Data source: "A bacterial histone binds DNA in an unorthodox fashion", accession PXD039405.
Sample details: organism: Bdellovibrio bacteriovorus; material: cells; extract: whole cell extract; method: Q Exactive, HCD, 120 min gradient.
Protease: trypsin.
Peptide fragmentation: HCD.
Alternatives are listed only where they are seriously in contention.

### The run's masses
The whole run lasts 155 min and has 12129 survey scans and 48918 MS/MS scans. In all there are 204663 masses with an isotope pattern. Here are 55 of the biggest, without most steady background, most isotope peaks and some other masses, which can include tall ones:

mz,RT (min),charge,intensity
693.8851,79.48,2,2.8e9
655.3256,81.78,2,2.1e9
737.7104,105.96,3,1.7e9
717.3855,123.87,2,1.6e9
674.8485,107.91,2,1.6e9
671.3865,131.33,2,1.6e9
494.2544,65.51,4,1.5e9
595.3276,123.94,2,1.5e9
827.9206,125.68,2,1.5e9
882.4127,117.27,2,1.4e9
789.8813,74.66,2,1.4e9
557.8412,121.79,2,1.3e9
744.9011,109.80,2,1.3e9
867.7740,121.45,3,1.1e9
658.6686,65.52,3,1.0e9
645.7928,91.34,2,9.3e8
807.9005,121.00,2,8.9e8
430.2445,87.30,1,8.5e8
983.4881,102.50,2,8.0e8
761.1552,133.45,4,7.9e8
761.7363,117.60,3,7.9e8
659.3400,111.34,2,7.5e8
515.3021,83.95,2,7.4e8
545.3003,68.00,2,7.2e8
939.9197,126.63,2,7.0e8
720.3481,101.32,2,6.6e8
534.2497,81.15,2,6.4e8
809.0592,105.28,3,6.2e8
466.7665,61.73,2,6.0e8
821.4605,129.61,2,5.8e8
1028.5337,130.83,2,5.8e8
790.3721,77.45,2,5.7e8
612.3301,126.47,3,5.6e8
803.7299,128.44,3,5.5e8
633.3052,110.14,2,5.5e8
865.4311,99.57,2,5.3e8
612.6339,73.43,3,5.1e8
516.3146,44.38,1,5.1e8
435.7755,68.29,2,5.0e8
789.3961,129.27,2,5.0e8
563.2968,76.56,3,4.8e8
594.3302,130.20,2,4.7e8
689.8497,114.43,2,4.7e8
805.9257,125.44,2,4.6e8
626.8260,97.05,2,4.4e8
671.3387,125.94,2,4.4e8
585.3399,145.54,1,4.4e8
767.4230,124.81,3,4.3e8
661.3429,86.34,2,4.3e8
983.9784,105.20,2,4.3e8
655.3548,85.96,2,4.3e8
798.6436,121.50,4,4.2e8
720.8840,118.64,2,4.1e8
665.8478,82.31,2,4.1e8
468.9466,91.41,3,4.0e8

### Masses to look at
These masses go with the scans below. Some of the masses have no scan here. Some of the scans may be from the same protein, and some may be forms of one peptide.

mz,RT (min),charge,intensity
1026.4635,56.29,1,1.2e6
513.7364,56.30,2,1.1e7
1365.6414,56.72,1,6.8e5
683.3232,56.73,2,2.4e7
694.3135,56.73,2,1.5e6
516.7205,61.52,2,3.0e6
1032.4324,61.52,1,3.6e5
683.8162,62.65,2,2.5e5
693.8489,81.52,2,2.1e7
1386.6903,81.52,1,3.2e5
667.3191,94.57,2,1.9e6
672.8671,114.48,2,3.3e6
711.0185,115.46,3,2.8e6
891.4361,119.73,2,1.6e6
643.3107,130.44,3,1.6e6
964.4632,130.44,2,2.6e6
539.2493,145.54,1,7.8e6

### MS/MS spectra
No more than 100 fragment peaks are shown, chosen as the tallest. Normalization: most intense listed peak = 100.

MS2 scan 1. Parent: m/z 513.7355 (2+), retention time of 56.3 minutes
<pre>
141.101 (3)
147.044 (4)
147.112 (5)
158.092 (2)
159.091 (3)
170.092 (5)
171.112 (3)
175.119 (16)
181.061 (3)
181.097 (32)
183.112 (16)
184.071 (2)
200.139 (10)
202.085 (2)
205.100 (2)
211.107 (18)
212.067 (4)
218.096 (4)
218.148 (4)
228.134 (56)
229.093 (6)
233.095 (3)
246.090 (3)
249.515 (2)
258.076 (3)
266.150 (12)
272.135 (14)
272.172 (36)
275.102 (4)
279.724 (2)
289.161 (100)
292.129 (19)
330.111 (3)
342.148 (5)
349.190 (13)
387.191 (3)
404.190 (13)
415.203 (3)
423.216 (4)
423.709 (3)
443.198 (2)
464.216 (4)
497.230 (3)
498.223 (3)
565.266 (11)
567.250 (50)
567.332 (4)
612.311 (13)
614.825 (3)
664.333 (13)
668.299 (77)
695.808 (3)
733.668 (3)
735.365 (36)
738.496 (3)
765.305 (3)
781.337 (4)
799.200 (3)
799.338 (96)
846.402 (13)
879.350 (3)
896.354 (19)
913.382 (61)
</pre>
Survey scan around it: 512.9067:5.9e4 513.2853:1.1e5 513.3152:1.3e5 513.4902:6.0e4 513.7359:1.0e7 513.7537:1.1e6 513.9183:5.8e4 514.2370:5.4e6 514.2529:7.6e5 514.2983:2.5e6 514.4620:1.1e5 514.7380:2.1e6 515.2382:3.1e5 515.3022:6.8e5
Explained peaks: y1 at 175.119, y2 at 289.161, y3 at 404.190, y4 at 567.250, y5 at 668.299, y6 at 799.338, y7 at 913.382, b2 at 228.134, y1-NH3 at 158.092, y2-NH3 at 272.135, y7-NH3 at 896.354, b2-NH3 at 211.107, b3-NH3 at 342.148, b4-NH3 at 443.198, a2 at 200.139, internal MT-CO at 205.100, internal NM-CO at 218.096, internal MT at 233.095, internal NM at 246.090
Best hit: INMTYDNR
Reliability: 0.99
Protein: Similar to cell wall-associated protein wapA (Bd0109, Q6MRH5)

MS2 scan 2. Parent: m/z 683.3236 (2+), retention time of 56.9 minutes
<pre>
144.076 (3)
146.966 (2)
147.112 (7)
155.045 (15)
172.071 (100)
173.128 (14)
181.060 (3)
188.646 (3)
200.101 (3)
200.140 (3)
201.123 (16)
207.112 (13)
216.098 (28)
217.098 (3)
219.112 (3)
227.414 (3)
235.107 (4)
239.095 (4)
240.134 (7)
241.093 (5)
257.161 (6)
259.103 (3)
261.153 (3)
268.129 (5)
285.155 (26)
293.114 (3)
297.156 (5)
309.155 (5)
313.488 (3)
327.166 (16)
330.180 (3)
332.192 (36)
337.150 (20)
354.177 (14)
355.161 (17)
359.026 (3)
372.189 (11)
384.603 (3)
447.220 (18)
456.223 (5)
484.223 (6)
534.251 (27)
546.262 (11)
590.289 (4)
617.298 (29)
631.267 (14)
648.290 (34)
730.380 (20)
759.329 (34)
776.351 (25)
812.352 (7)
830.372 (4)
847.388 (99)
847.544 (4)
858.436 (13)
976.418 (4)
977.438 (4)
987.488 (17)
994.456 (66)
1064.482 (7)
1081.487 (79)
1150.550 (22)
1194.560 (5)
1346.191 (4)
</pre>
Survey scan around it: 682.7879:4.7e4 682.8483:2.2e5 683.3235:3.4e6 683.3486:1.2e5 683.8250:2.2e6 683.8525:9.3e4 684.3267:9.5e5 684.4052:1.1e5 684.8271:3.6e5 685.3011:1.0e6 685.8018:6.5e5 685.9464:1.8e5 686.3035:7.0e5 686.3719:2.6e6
Explained peaks: y1 at 147.112, y3 at 332.192, y4 at 447.220, y5 at 534.251, y6 at 648.290, y7 at 776.351, y8 at 847.388, y9 at 994.456, y10 at 1081.487, y11 at 1194.560, b2 at 172.071, b3 at 285.155, b4 at 372.189, b6 at 590.289, y6-NH3 at 631.267, y7-NH3 at 759.329, y9-NH3 at 977.438, b2-NH3 at 155.045, b3-NH3 at 268.129, b4-H2O at 354.177, b4-NH3 at 355.161, a2 at 144.076, a3 at 257.161, internal LS-CO at 173.128, internal AQ at 200.101, internal LS at 201.123, internal SF-CO at 207.112, internal SF-H2O at 217.098, internal FA at 219.112, internal SF at 235.107
Best hit: GNLSFAQNSDGQK
Reliability: 0.99
Protein: Similar to cell wall-associated protein wapA (Bd0109, Q6MRH5)

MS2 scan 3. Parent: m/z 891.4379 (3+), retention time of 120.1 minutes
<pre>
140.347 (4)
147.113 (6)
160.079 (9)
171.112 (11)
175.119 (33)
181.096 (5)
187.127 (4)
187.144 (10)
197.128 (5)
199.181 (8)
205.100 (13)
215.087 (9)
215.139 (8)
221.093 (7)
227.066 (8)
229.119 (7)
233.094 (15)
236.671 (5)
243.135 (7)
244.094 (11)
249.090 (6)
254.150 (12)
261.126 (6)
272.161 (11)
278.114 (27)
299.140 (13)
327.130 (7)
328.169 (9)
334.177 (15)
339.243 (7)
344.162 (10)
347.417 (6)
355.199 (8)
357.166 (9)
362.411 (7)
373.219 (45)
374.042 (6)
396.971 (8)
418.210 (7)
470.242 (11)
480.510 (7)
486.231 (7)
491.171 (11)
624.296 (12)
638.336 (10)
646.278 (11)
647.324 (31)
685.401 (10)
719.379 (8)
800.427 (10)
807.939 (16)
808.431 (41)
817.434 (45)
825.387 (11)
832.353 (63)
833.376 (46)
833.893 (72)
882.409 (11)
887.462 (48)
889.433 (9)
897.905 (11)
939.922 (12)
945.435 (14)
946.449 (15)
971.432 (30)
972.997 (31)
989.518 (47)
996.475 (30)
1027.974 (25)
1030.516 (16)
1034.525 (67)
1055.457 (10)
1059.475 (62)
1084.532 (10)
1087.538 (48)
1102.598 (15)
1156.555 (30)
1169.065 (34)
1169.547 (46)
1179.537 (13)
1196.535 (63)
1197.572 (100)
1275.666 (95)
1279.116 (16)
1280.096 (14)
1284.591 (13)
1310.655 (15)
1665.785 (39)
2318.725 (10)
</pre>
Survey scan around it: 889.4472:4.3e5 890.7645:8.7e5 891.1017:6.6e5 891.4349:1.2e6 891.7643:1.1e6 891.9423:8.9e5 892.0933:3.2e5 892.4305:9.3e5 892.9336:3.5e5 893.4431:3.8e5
Explained peaks: y1 at 175.119, y6 at 647.324, y8 at 817.434, y10 at 989.518, y11 at 1102.598, y15²⁺ at 807.939, y18²⁺ at 972.997, y19²⁺ at 1030.516, y20²⁺ at 1087.538, y21²⁺ at 1169.065, y23²⁺ at 1279.116, b2 at 171.112, b3 at 334.177
Best hit: LGYYNDTNDNRELLTAGLGFNGPR selected as M+2
Reliability: 0.99
Protein: Transporter (Bd3770, Q6MGZ4)

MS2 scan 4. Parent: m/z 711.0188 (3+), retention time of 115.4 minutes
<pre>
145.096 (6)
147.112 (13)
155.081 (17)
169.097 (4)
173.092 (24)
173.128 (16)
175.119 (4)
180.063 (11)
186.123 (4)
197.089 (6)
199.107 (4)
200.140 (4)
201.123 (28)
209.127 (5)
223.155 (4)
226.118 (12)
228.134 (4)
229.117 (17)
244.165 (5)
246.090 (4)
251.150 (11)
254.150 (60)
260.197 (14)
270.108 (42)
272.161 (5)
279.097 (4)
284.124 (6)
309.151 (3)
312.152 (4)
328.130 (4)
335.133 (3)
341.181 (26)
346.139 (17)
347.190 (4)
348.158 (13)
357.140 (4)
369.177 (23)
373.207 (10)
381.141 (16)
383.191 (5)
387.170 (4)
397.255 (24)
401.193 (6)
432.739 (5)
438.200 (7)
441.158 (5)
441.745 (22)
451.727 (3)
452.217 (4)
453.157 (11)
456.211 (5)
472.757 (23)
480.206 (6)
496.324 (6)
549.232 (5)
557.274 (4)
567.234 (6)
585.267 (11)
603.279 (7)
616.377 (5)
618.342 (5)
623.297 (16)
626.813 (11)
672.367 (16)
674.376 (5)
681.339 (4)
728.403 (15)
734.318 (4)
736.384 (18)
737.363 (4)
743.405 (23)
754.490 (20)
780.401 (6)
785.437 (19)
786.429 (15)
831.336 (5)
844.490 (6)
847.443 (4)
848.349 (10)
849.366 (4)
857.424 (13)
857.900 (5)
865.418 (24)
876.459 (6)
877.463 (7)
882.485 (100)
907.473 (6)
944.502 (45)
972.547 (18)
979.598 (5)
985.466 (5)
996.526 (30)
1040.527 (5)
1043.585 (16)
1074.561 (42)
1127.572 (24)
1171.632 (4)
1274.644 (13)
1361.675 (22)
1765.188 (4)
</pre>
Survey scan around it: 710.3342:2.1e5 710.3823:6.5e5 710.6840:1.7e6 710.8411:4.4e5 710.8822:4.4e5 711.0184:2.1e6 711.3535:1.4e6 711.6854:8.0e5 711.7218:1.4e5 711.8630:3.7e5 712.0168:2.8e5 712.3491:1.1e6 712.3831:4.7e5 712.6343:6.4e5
Explained peaks: y1 at 147.112, y2 at 260.197, y3 at 397.255, y4 at 496.324, y6 at 728.403, y7 at 785.437, y8 at 882.485, y8²⁺ at 441.745, y9 at 996.526, y10 at 1127.572, y11 at 1274.644, y12 at 1361.675, y12²⁺ at 681.339, y16²⁺ at 865.418, b2 at 173.092, b3 at 272.161, y8-H2O²⁺ at 432.739, b2-H2O at 155.081, b3-H2O at 254.150, b4-H2O at 383.191, b10-H2O at 985.466, a2 at 145.096, a3 at 244.165, internal PGD at 270.108, internal EPG at 284.124, internal PGDV at 369.177, internal PGTM at 387.170, internal PGDVS at 456.211, internal PGDVSF at 603.279, internal PGTMVH at 623.297
Best hit: ATVEPGDVSFMNPGTMVHLK selected as M+1
Reliability: 0.99
Protein: Transporter (Bd3770, Q6MGZ4)

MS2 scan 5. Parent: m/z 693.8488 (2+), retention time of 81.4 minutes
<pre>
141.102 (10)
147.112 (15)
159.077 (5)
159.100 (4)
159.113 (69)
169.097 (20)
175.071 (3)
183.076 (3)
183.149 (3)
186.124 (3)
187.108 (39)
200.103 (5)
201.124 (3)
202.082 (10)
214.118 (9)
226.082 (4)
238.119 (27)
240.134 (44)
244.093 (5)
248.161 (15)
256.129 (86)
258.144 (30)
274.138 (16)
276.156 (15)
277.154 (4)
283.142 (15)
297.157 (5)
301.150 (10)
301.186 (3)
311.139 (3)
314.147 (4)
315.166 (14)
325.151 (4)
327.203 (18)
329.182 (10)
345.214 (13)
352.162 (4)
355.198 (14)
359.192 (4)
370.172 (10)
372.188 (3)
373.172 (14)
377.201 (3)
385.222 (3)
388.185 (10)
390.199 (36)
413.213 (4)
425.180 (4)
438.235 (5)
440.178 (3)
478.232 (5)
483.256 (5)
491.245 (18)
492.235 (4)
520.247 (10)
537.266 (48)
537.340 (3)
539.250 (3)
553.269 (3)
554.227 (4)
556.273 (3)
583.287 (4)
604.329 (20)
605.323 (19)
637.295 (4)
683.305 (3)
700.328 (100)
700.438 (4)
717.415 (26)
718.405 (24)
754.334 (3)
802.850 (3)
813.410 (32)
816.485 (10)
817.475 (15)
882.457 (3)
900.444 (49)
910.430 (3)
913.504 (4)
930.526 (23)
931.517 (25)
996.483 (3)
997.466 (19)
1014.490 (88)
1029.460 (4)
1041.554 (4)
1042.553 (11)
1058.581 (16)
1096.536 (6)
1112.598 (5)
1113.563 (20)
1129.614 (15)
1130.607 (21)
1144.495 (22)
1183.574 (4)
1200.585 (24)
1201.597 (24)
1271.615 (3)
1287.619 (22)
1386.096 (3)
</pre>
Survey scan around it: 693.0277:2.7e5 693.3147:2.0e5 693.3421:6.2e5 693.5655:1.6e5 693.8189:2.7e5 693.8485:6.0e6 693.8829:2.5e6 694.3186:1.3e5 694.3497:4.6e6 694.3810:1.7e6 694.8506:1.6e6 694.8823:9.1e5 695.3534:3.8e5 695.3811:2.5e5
Explained peaks: y1 at 147.112, y2 at 276.156, y3 at 390.199, y4 at 537.266, y5 at 700.328, y6 at 813.410, y7 at 900.444, y8 at 1014.490, y9 at 1113.563, y10 at 1200.585, y11 at 1287.619, b2 at 187.108, b3 at 274.138, y2-H2O at 258.144, y3-H2O at 372.188, y3-NH3 at 373.172, y4-NH3 at 520.247, y5-NH3 at 683.305, y8-H2O at 996.483, y8-NH3 at 997.466, y9-NH3 at 1096.536, y10-NH3 at 1183.574, b2-H2O at 169.097, b3-H2O at 256.129, b4-H2O at 355.198, b6-H2O at 556.273, a2 at 159.113, internal SS at 175.071, internal VN-CO at 186.124, internal SI at 201.124, internal NS at 202.082, internal VN at 214.118, internal NE-H2O at 226.082, internal NE at 244.093, internal IY at 277.154, internal YF-CO at 283.142, internal NSI-H2O at 297.157, internal SVN at 301.150, internal YF at 311.139, internal NSI at 315.166, internal SSVN at 388.185, internal YFN at 425.180, internal NSIY at 478.232, internal YFNE at 554.227, y10 iso1 at 1201.597
Best hit: VSSVNSIYFNEK
Reliability: 0.99
Protein: Similar to cell wall-associated protein wapA (Bd0109, Q6MRH5)
Probably co-isolated: ASVAQNVILNETK (2+, m/z 693.88): b2 at 159.077, y2 at 248.161, b4 at 329.182, y3 at 377.201, y4 at 491.245, y5 at 604.329, y6 at 717.415, y7 at 816.485, y8 at 930.526, y9 at 1058.581, y10 at 1129.614

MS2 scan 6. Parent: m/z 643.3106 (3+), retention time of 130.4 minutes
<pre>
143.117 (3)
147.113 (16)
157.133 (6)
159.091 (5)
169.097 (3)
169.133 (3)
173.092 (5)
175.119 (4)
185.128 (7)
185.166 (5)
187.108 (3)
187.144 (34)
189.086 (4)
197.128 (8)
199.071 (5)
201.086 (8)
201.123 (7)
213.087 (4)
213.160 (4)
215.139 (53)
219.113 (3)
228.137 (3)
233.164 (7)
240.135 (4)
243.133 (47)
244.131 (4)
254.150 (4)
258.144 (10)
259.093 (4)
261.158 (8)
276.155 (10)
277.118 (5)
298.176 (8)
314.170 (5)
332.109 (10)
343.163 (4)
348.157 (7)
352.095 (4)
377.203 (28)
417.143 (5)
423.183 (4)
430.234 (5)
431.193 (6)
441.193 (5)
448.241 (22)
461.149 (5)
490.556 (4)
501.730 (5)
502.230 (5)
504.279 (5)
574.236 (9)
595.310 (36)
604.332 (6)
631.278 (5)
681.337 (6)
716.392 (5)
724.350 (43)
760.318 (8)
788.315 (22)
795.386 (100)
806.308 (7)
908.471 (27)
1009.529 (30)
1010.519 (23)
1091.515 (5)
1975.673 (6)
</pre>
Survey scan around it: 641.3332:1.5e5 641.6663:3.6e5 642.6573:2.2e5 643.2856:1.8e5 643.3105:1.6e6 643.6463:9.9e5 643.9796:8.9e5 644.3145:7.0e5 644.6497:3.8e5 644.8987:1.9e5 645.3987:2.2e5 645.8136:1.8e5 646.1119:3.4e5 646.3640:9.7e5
Explained peaks: y1 at 147.113, y2 at 276.155, y3 at 377.203, y4 at 448.241, y5 at 595.310, y6 at 724.350, y7 at 795.386, y8 at 908.471, b2 at 243.133, b5 at 574.236, y2-H2O at 258.144, b4-H2O at 441.193, b7-H2O at 788.315, a2 at 215.139, internal LA-CO at 157.133, internal AT at 173.092, internal LA at 185.128, internal AE at 201.086, internal FA at 219.113, internal EE at 259.093, internal EF at 277.118, internal LAE at 314.170, internal ESD at 332.109, internal AEF at 348.157, internal EESD at 461.149
Best hit: LEESDMTLTLAEFATEK
Reliability: 0.99
Protein: Transporter (Bd3770, Q6MGZ4)

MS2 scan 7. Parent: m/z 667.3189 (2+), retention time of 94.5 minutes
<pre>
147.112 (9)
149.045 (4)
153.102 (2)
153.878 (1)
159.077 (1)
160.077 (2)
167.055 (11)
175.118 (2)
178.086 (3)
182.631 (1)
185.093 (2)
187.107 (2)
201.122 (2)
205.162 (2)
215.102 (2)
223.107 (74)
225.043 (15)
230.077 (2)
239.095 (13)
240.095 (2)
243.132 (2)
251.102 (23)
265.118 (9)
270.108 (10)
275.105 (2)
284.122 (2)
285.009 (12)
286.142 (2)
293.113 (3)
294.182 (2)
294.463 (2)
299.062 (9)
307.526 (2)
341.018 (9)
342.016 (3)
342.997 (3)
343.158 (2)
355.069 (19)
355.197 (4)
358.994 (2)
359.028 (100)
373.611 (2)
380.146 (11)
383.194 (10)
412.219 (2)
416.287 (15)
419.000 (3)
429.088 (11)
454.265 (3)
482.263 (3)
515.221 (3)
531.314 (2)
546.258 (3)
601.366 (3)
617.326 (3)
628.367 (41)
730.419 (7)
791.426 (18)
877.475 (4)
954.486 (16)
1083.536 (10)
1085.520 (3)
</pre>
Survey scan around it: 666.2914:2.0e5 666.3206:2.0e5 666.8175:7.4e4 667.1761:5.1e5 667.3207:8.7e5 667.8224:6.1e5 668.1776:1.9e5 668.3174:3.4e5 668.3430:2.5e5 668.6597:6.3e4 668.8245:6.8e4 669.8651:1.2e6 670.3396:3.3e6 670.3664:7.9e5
Explained peaks: y1 at 147.112, y4 at 416.287, y5 at 531.314, y6 at 628.367, y7 at 791.426, y8 at 954.486, y9 at 1083.536, b2 at 251.102, b3 at 380.146, a2 at 223.107, internal YE-CO at 265.118, internal PDG at 270.108, internal YE-H2O at 275.105, internal DGL at 286.142, internal YE at 293.113, internal PDGL at 383.194, internal PDGLV at 482.263
Best hit: SYEYYPDGLVK
Reliability: 0.99
Protein: Similar to cell wall-associated protein wapA (Bd0109, Q6MRH5)

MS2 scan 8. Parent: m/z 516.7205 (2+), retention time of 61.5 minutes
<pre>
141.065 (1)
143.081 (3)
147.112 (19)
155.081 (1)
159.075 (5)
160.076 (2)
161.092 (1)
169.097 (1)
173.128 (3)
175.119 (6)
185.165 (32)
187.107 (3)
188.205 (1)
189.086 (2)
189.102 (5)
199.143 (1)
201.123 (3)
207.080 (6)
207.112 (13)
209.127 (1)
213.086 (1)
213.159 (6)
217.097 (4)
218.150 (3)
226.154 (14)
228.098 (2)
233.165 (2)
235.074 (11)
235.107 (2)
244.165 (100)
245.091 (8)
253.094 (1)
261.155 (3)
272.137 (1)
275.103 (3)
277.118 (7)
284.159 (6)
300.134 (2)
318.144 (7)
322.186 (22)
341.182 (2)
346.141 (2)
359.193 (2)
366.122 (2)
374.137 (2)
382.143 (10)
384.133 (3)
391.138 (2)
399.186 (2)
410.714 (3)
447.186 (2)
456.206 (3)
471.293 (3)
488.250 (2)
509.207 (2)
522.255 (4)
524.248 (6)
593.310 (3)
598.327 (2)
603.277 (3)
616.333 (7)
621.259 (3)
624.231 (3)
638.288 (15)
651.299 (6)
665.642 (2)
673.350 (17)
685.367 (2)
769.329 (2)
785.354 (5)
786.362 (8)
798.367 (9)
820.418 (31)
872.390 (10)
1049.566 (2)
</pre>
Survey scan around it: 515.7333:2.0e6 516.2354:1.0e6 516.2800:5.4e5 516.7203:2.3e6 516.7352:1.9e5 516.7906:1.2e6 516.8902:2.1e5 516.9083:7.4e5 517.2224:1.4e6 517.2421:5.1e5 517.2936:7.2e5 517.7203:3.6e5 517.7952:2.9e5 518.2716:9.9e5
Explained peaks: y1 at 147.112, y2 at 244.165, y3 at 359.193, y4 at 522.255, y5 at 651.299, y6 at 798.367, b2 at 235.074, b3 at 382.143, y2-H2O at 226.154, y3-H2O at 341.182, b3-CH4SO at 318.144, b4-CH4SO at 447.186, a2 at 207.080
Best hit: M[Oxidation]SFEYDPK
Reliability: 0.99
Protein: Similar to cell wall-associated protein wapA (Bd0109, Q6MRH5)

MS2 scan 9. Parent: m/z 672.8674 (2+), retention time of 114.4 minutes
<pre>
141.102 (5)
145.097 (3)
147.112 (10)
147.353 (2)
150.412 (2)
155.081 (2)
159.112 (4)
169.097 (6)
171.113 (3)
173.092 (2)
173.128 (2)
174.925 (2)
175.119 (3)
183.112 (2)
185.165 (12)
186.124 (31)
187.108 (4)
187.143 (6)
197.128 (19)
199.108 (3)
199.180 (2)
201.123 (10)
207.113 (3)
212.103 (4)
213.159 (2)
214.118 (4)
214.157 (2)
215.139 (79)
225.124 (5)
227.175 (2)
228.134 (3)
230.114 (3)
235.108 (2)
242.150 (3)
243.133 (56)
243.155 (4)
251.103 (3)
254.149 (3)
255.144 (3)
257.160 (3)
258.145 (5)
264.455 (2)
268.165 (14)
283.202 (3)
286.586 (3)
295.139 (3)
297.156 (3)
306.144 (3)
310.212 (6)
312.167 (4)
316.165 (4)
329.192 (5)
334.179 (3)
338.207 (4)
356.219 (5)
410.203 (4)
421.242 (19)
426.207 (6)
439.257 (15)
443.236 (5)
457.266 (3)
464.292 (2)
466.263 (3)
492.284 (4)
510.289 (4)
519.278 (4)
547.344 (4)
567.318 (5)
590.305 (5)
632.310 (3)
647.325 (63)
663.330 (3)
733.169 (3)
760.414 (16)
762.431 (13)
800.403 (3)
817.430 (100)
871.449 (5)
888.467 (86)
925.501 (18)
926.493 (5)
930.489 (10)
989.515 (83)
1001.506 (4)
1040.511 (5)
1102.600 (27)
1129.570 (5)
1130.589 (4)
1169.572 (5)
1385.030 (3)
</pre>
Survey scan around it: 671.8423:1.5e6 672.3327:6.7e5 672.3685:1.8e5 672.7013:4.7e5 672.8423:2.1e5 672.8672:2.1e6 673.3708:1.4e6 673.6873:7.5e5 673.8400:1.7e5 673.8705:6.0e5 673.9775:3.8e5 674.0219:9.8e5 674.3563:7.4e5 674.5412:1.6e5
Explained peaks: y1 at 175.119, y3 at 329.192, y4 at 443.236, y5 at 590.305, y6 at 647.325, y7 at 760.414, y8 at 817.430, y9 at 888.467, y10 at 989.515, y11 at 1102.600, b2 at 243.133, b3 at 356.219, b4 at 457.266, y2-NH3 at 255.144, y3-NH3 at 312.167, y4-NH3 at 426.207, y8-NH3 at 800.403, y9-NH3 at 871.449, b2-H2O at 225.124, b3-H2O at 338.207, b4-H2O at 439.257, b5-H2O at 510.289, b6-H2O at 567.318, a2 at 215.139, internal TA-CO at 145.097, internal GP at 155.081, internal GL at 171.113, internal TA at 173.092, internal LL-CO at 199.180, internal TAG-H2O at 212.103, internal LL at 227.175, internal GLG at 228.134, internal TAG at 230.114, internal AGL at 242.150
Best hit: ELLTAGLGFNGPR
Reliability: 0.99
Protein: Transporter (Bd3770, Q6MGZ4)

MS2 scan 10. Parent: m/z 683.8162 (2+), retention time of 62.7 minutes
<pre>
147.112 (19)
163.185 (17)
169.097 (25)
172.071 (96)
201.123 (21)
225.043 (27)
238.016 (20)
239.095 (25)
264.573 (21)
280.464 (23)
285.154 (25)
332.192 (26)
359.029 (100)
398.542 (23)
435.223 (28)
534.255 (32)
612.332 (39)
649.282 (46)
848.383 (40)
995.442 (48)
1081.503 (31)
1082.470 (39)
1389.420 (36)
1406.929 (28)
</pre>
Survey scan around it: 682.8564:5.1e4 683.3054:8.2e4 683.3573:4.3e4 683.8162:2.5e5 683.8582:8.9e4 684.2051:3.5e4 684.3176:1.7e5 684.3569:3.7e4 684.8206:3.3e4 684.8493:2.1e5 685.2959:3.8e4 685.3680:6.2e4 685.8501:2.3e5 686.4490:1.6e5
Against scan 2, the neutral mass is about 0.99 Da heavier. Recurring here: that scan's b2, b3, y1, y3 and y5. Shifted by that mass: scan 2's y6 to 649.282, y8 to 848.383, y9 to 995.442, y10 to 1082.470.
Explained peaks: y1 at 147.112, y3 at 332.192, y5 at 534.255, y6 at 649.282, y8 at 848.383, y9 at 995.442, y10 at 1082.470, b2 at 172.071, b3 at 285.154, internal LS at 201.123
Best hit: GNLSFAQN[Deamidated]SDGQK
Reliability: 0.98
Protein: Similar to cell wall-associated protein wapA (Bd0109, Q6MRH5)

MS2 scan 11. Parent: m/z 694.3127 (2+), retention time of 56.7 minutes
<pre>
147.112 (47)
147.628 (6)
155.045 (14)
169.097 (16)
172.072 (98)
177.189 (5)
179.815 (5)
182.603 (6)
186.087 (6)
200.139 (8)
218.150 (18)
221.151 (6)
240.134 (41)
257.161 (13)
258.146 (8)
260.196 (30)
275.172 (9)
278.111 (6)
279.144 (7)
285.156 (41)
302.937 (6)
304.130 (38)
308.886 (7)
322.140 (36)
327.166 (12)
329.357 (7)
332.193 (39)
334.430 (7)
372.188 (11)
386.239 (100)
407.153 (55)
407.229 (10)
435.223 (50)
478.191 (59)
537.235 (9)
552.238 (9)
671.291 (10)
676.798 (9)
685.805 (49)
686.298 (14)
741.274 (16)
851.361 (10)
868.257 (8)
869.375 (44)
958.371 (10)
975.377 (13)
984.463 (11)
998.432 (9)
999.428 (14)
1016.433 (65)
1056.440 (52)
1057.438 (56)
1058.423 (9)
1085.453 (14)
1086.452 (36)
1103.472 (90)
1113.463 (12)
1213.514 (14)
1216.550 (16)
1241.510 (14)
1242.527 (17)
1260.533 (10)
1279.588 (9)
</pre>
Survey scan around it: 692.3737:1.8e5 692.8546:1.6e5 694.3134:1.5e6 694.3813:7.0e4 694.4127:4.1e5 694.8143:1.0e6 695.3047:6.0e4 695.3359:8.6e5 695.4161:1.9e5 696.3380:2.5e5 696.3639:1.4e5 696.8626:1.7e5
Against scan 2, this peptide measures about 21.98 Da heavier. Shared peaks include that scan's b2, b3, b4, y1 and y3. Shifted by that mass: scan 2's y8 to 869.375, y9 to 1016.433, y10 to 1103.472, y11 to 1216.550.
Explained peaks: y1 at 147.112, y2 at 275.172, y3 at 332.193, y8 at 869.375, y9 at 1016.433, y10 at 1103.472, y10²⁺ at 552.238, y11 at 1216.550, b2 at 172.072, b3 at 285.156, b4 at 372.188, b10 at 1056.440, b11 at 1113.463, b12 at 1241.510, y2-NH3 at 258.146, y8-H2O at 851.361, y9-H2O at 998.432, y9-NH3 at 999.428, y10-H2O at 1085.453, y10-NH3 at 1086.452, b2-NH3 at 155.045, a3 at 257.161, a12 at 1213.514, precursor-NH3²⁺ at 685.805, internal GQ at 186.087, b10 iso1 at 1057.438
Best hit: GNLSFAQNSDGQK and a sodium ion in place of a proton (+21.982 Da), position not fixed by the fragments
Reliability: 0.90
Protein: Similar to cell wall-associated protein wapA (Bd0109, Q6MRH5)

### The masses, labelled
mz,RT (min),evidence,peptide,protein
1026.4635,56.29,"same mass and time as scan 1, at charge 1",INMTYDNR,Similar to cell wall-associated protein wapA (Q6MRH5)
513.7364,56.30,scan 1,INMTYDNR,Similar to cell wall-associated protein wapA (Q6MRH5)
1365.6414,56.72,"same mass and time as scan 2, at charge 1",GNLSFAQNSDGQK,Similar to cell wall-associated protein wapA (Q6MRH5)
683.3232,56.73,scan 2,GNLSFAQNSDGQK,Similar to cell wall-associated protein wapA (Q6MRH5)
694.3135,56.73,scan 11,GNLSFAQNSDGQK with a sodium ion in place of a proton (+21.982 Da); the site is not settled,Similar to cell wall-associated protein wapA (Q6MRH5)
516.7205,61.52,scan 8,M[Oxidation]SFEYDPK,Similar to cell wall-associated protein wapA (Q6MRH5)
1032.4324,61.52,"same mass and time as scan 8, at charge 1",M[Oxidation]SFEYDPK,Similar to cell wall-associated protein wapA (Q6MRH5)
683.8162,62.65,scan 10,GNLSFAQN[Deamidated]SDGQK,Similar to cell wall-associated protein wapA (Q6MRH5)
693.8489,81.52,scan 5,VSSVNSIYFNEK,Similar to cell wall-associated protein wapA (Q6MRH5)
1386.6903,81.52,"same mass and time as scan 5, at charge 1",VSSVNSIYFNEK,Similar to cell wall-associated protein wapA (Q6MRH5)
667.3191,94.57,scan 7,SYEYYPDGLVK,Similar to cell wall-associated protein wapA (Q6MRH5)
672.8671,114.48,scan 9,ELLTAGLGFNGPR,Transporter (Q6MGZ4)
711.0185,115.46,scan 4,ATVEPGDVSFMNPGTMVHLK selected as M+1,Transporter (Q6MGZ4)
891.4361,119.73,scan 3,LGYYNDTNDNRELLTAGLGFNGPR selected as M+2,Transporter (Q6MGZ4)
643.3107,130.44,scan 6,LEESDMTLTLAEFATEK,Transporter (Q6MGZ4)
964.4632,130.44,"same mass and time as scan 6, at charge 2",LEESDMTLTLAEFATEK,Transporter (Q6MGZ4)
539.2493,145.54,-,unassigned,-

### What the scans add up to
- Scans 1, 2, 5, 7, 8, 10 and 11: 5 peptides of Similar to cell wall-associated protein wapA (Bd0109, Q6MRH5). These scans cover residues 391-401, 410-417, 421-432 and 449-469 of its 550 residues.
- Scans 3, 4, 6 and 9: 4 peptides of Transporter (Bd3770, Q6MGZ4). These scans cover residues 44-63, 107-123 and 225-248 of its 275 residues.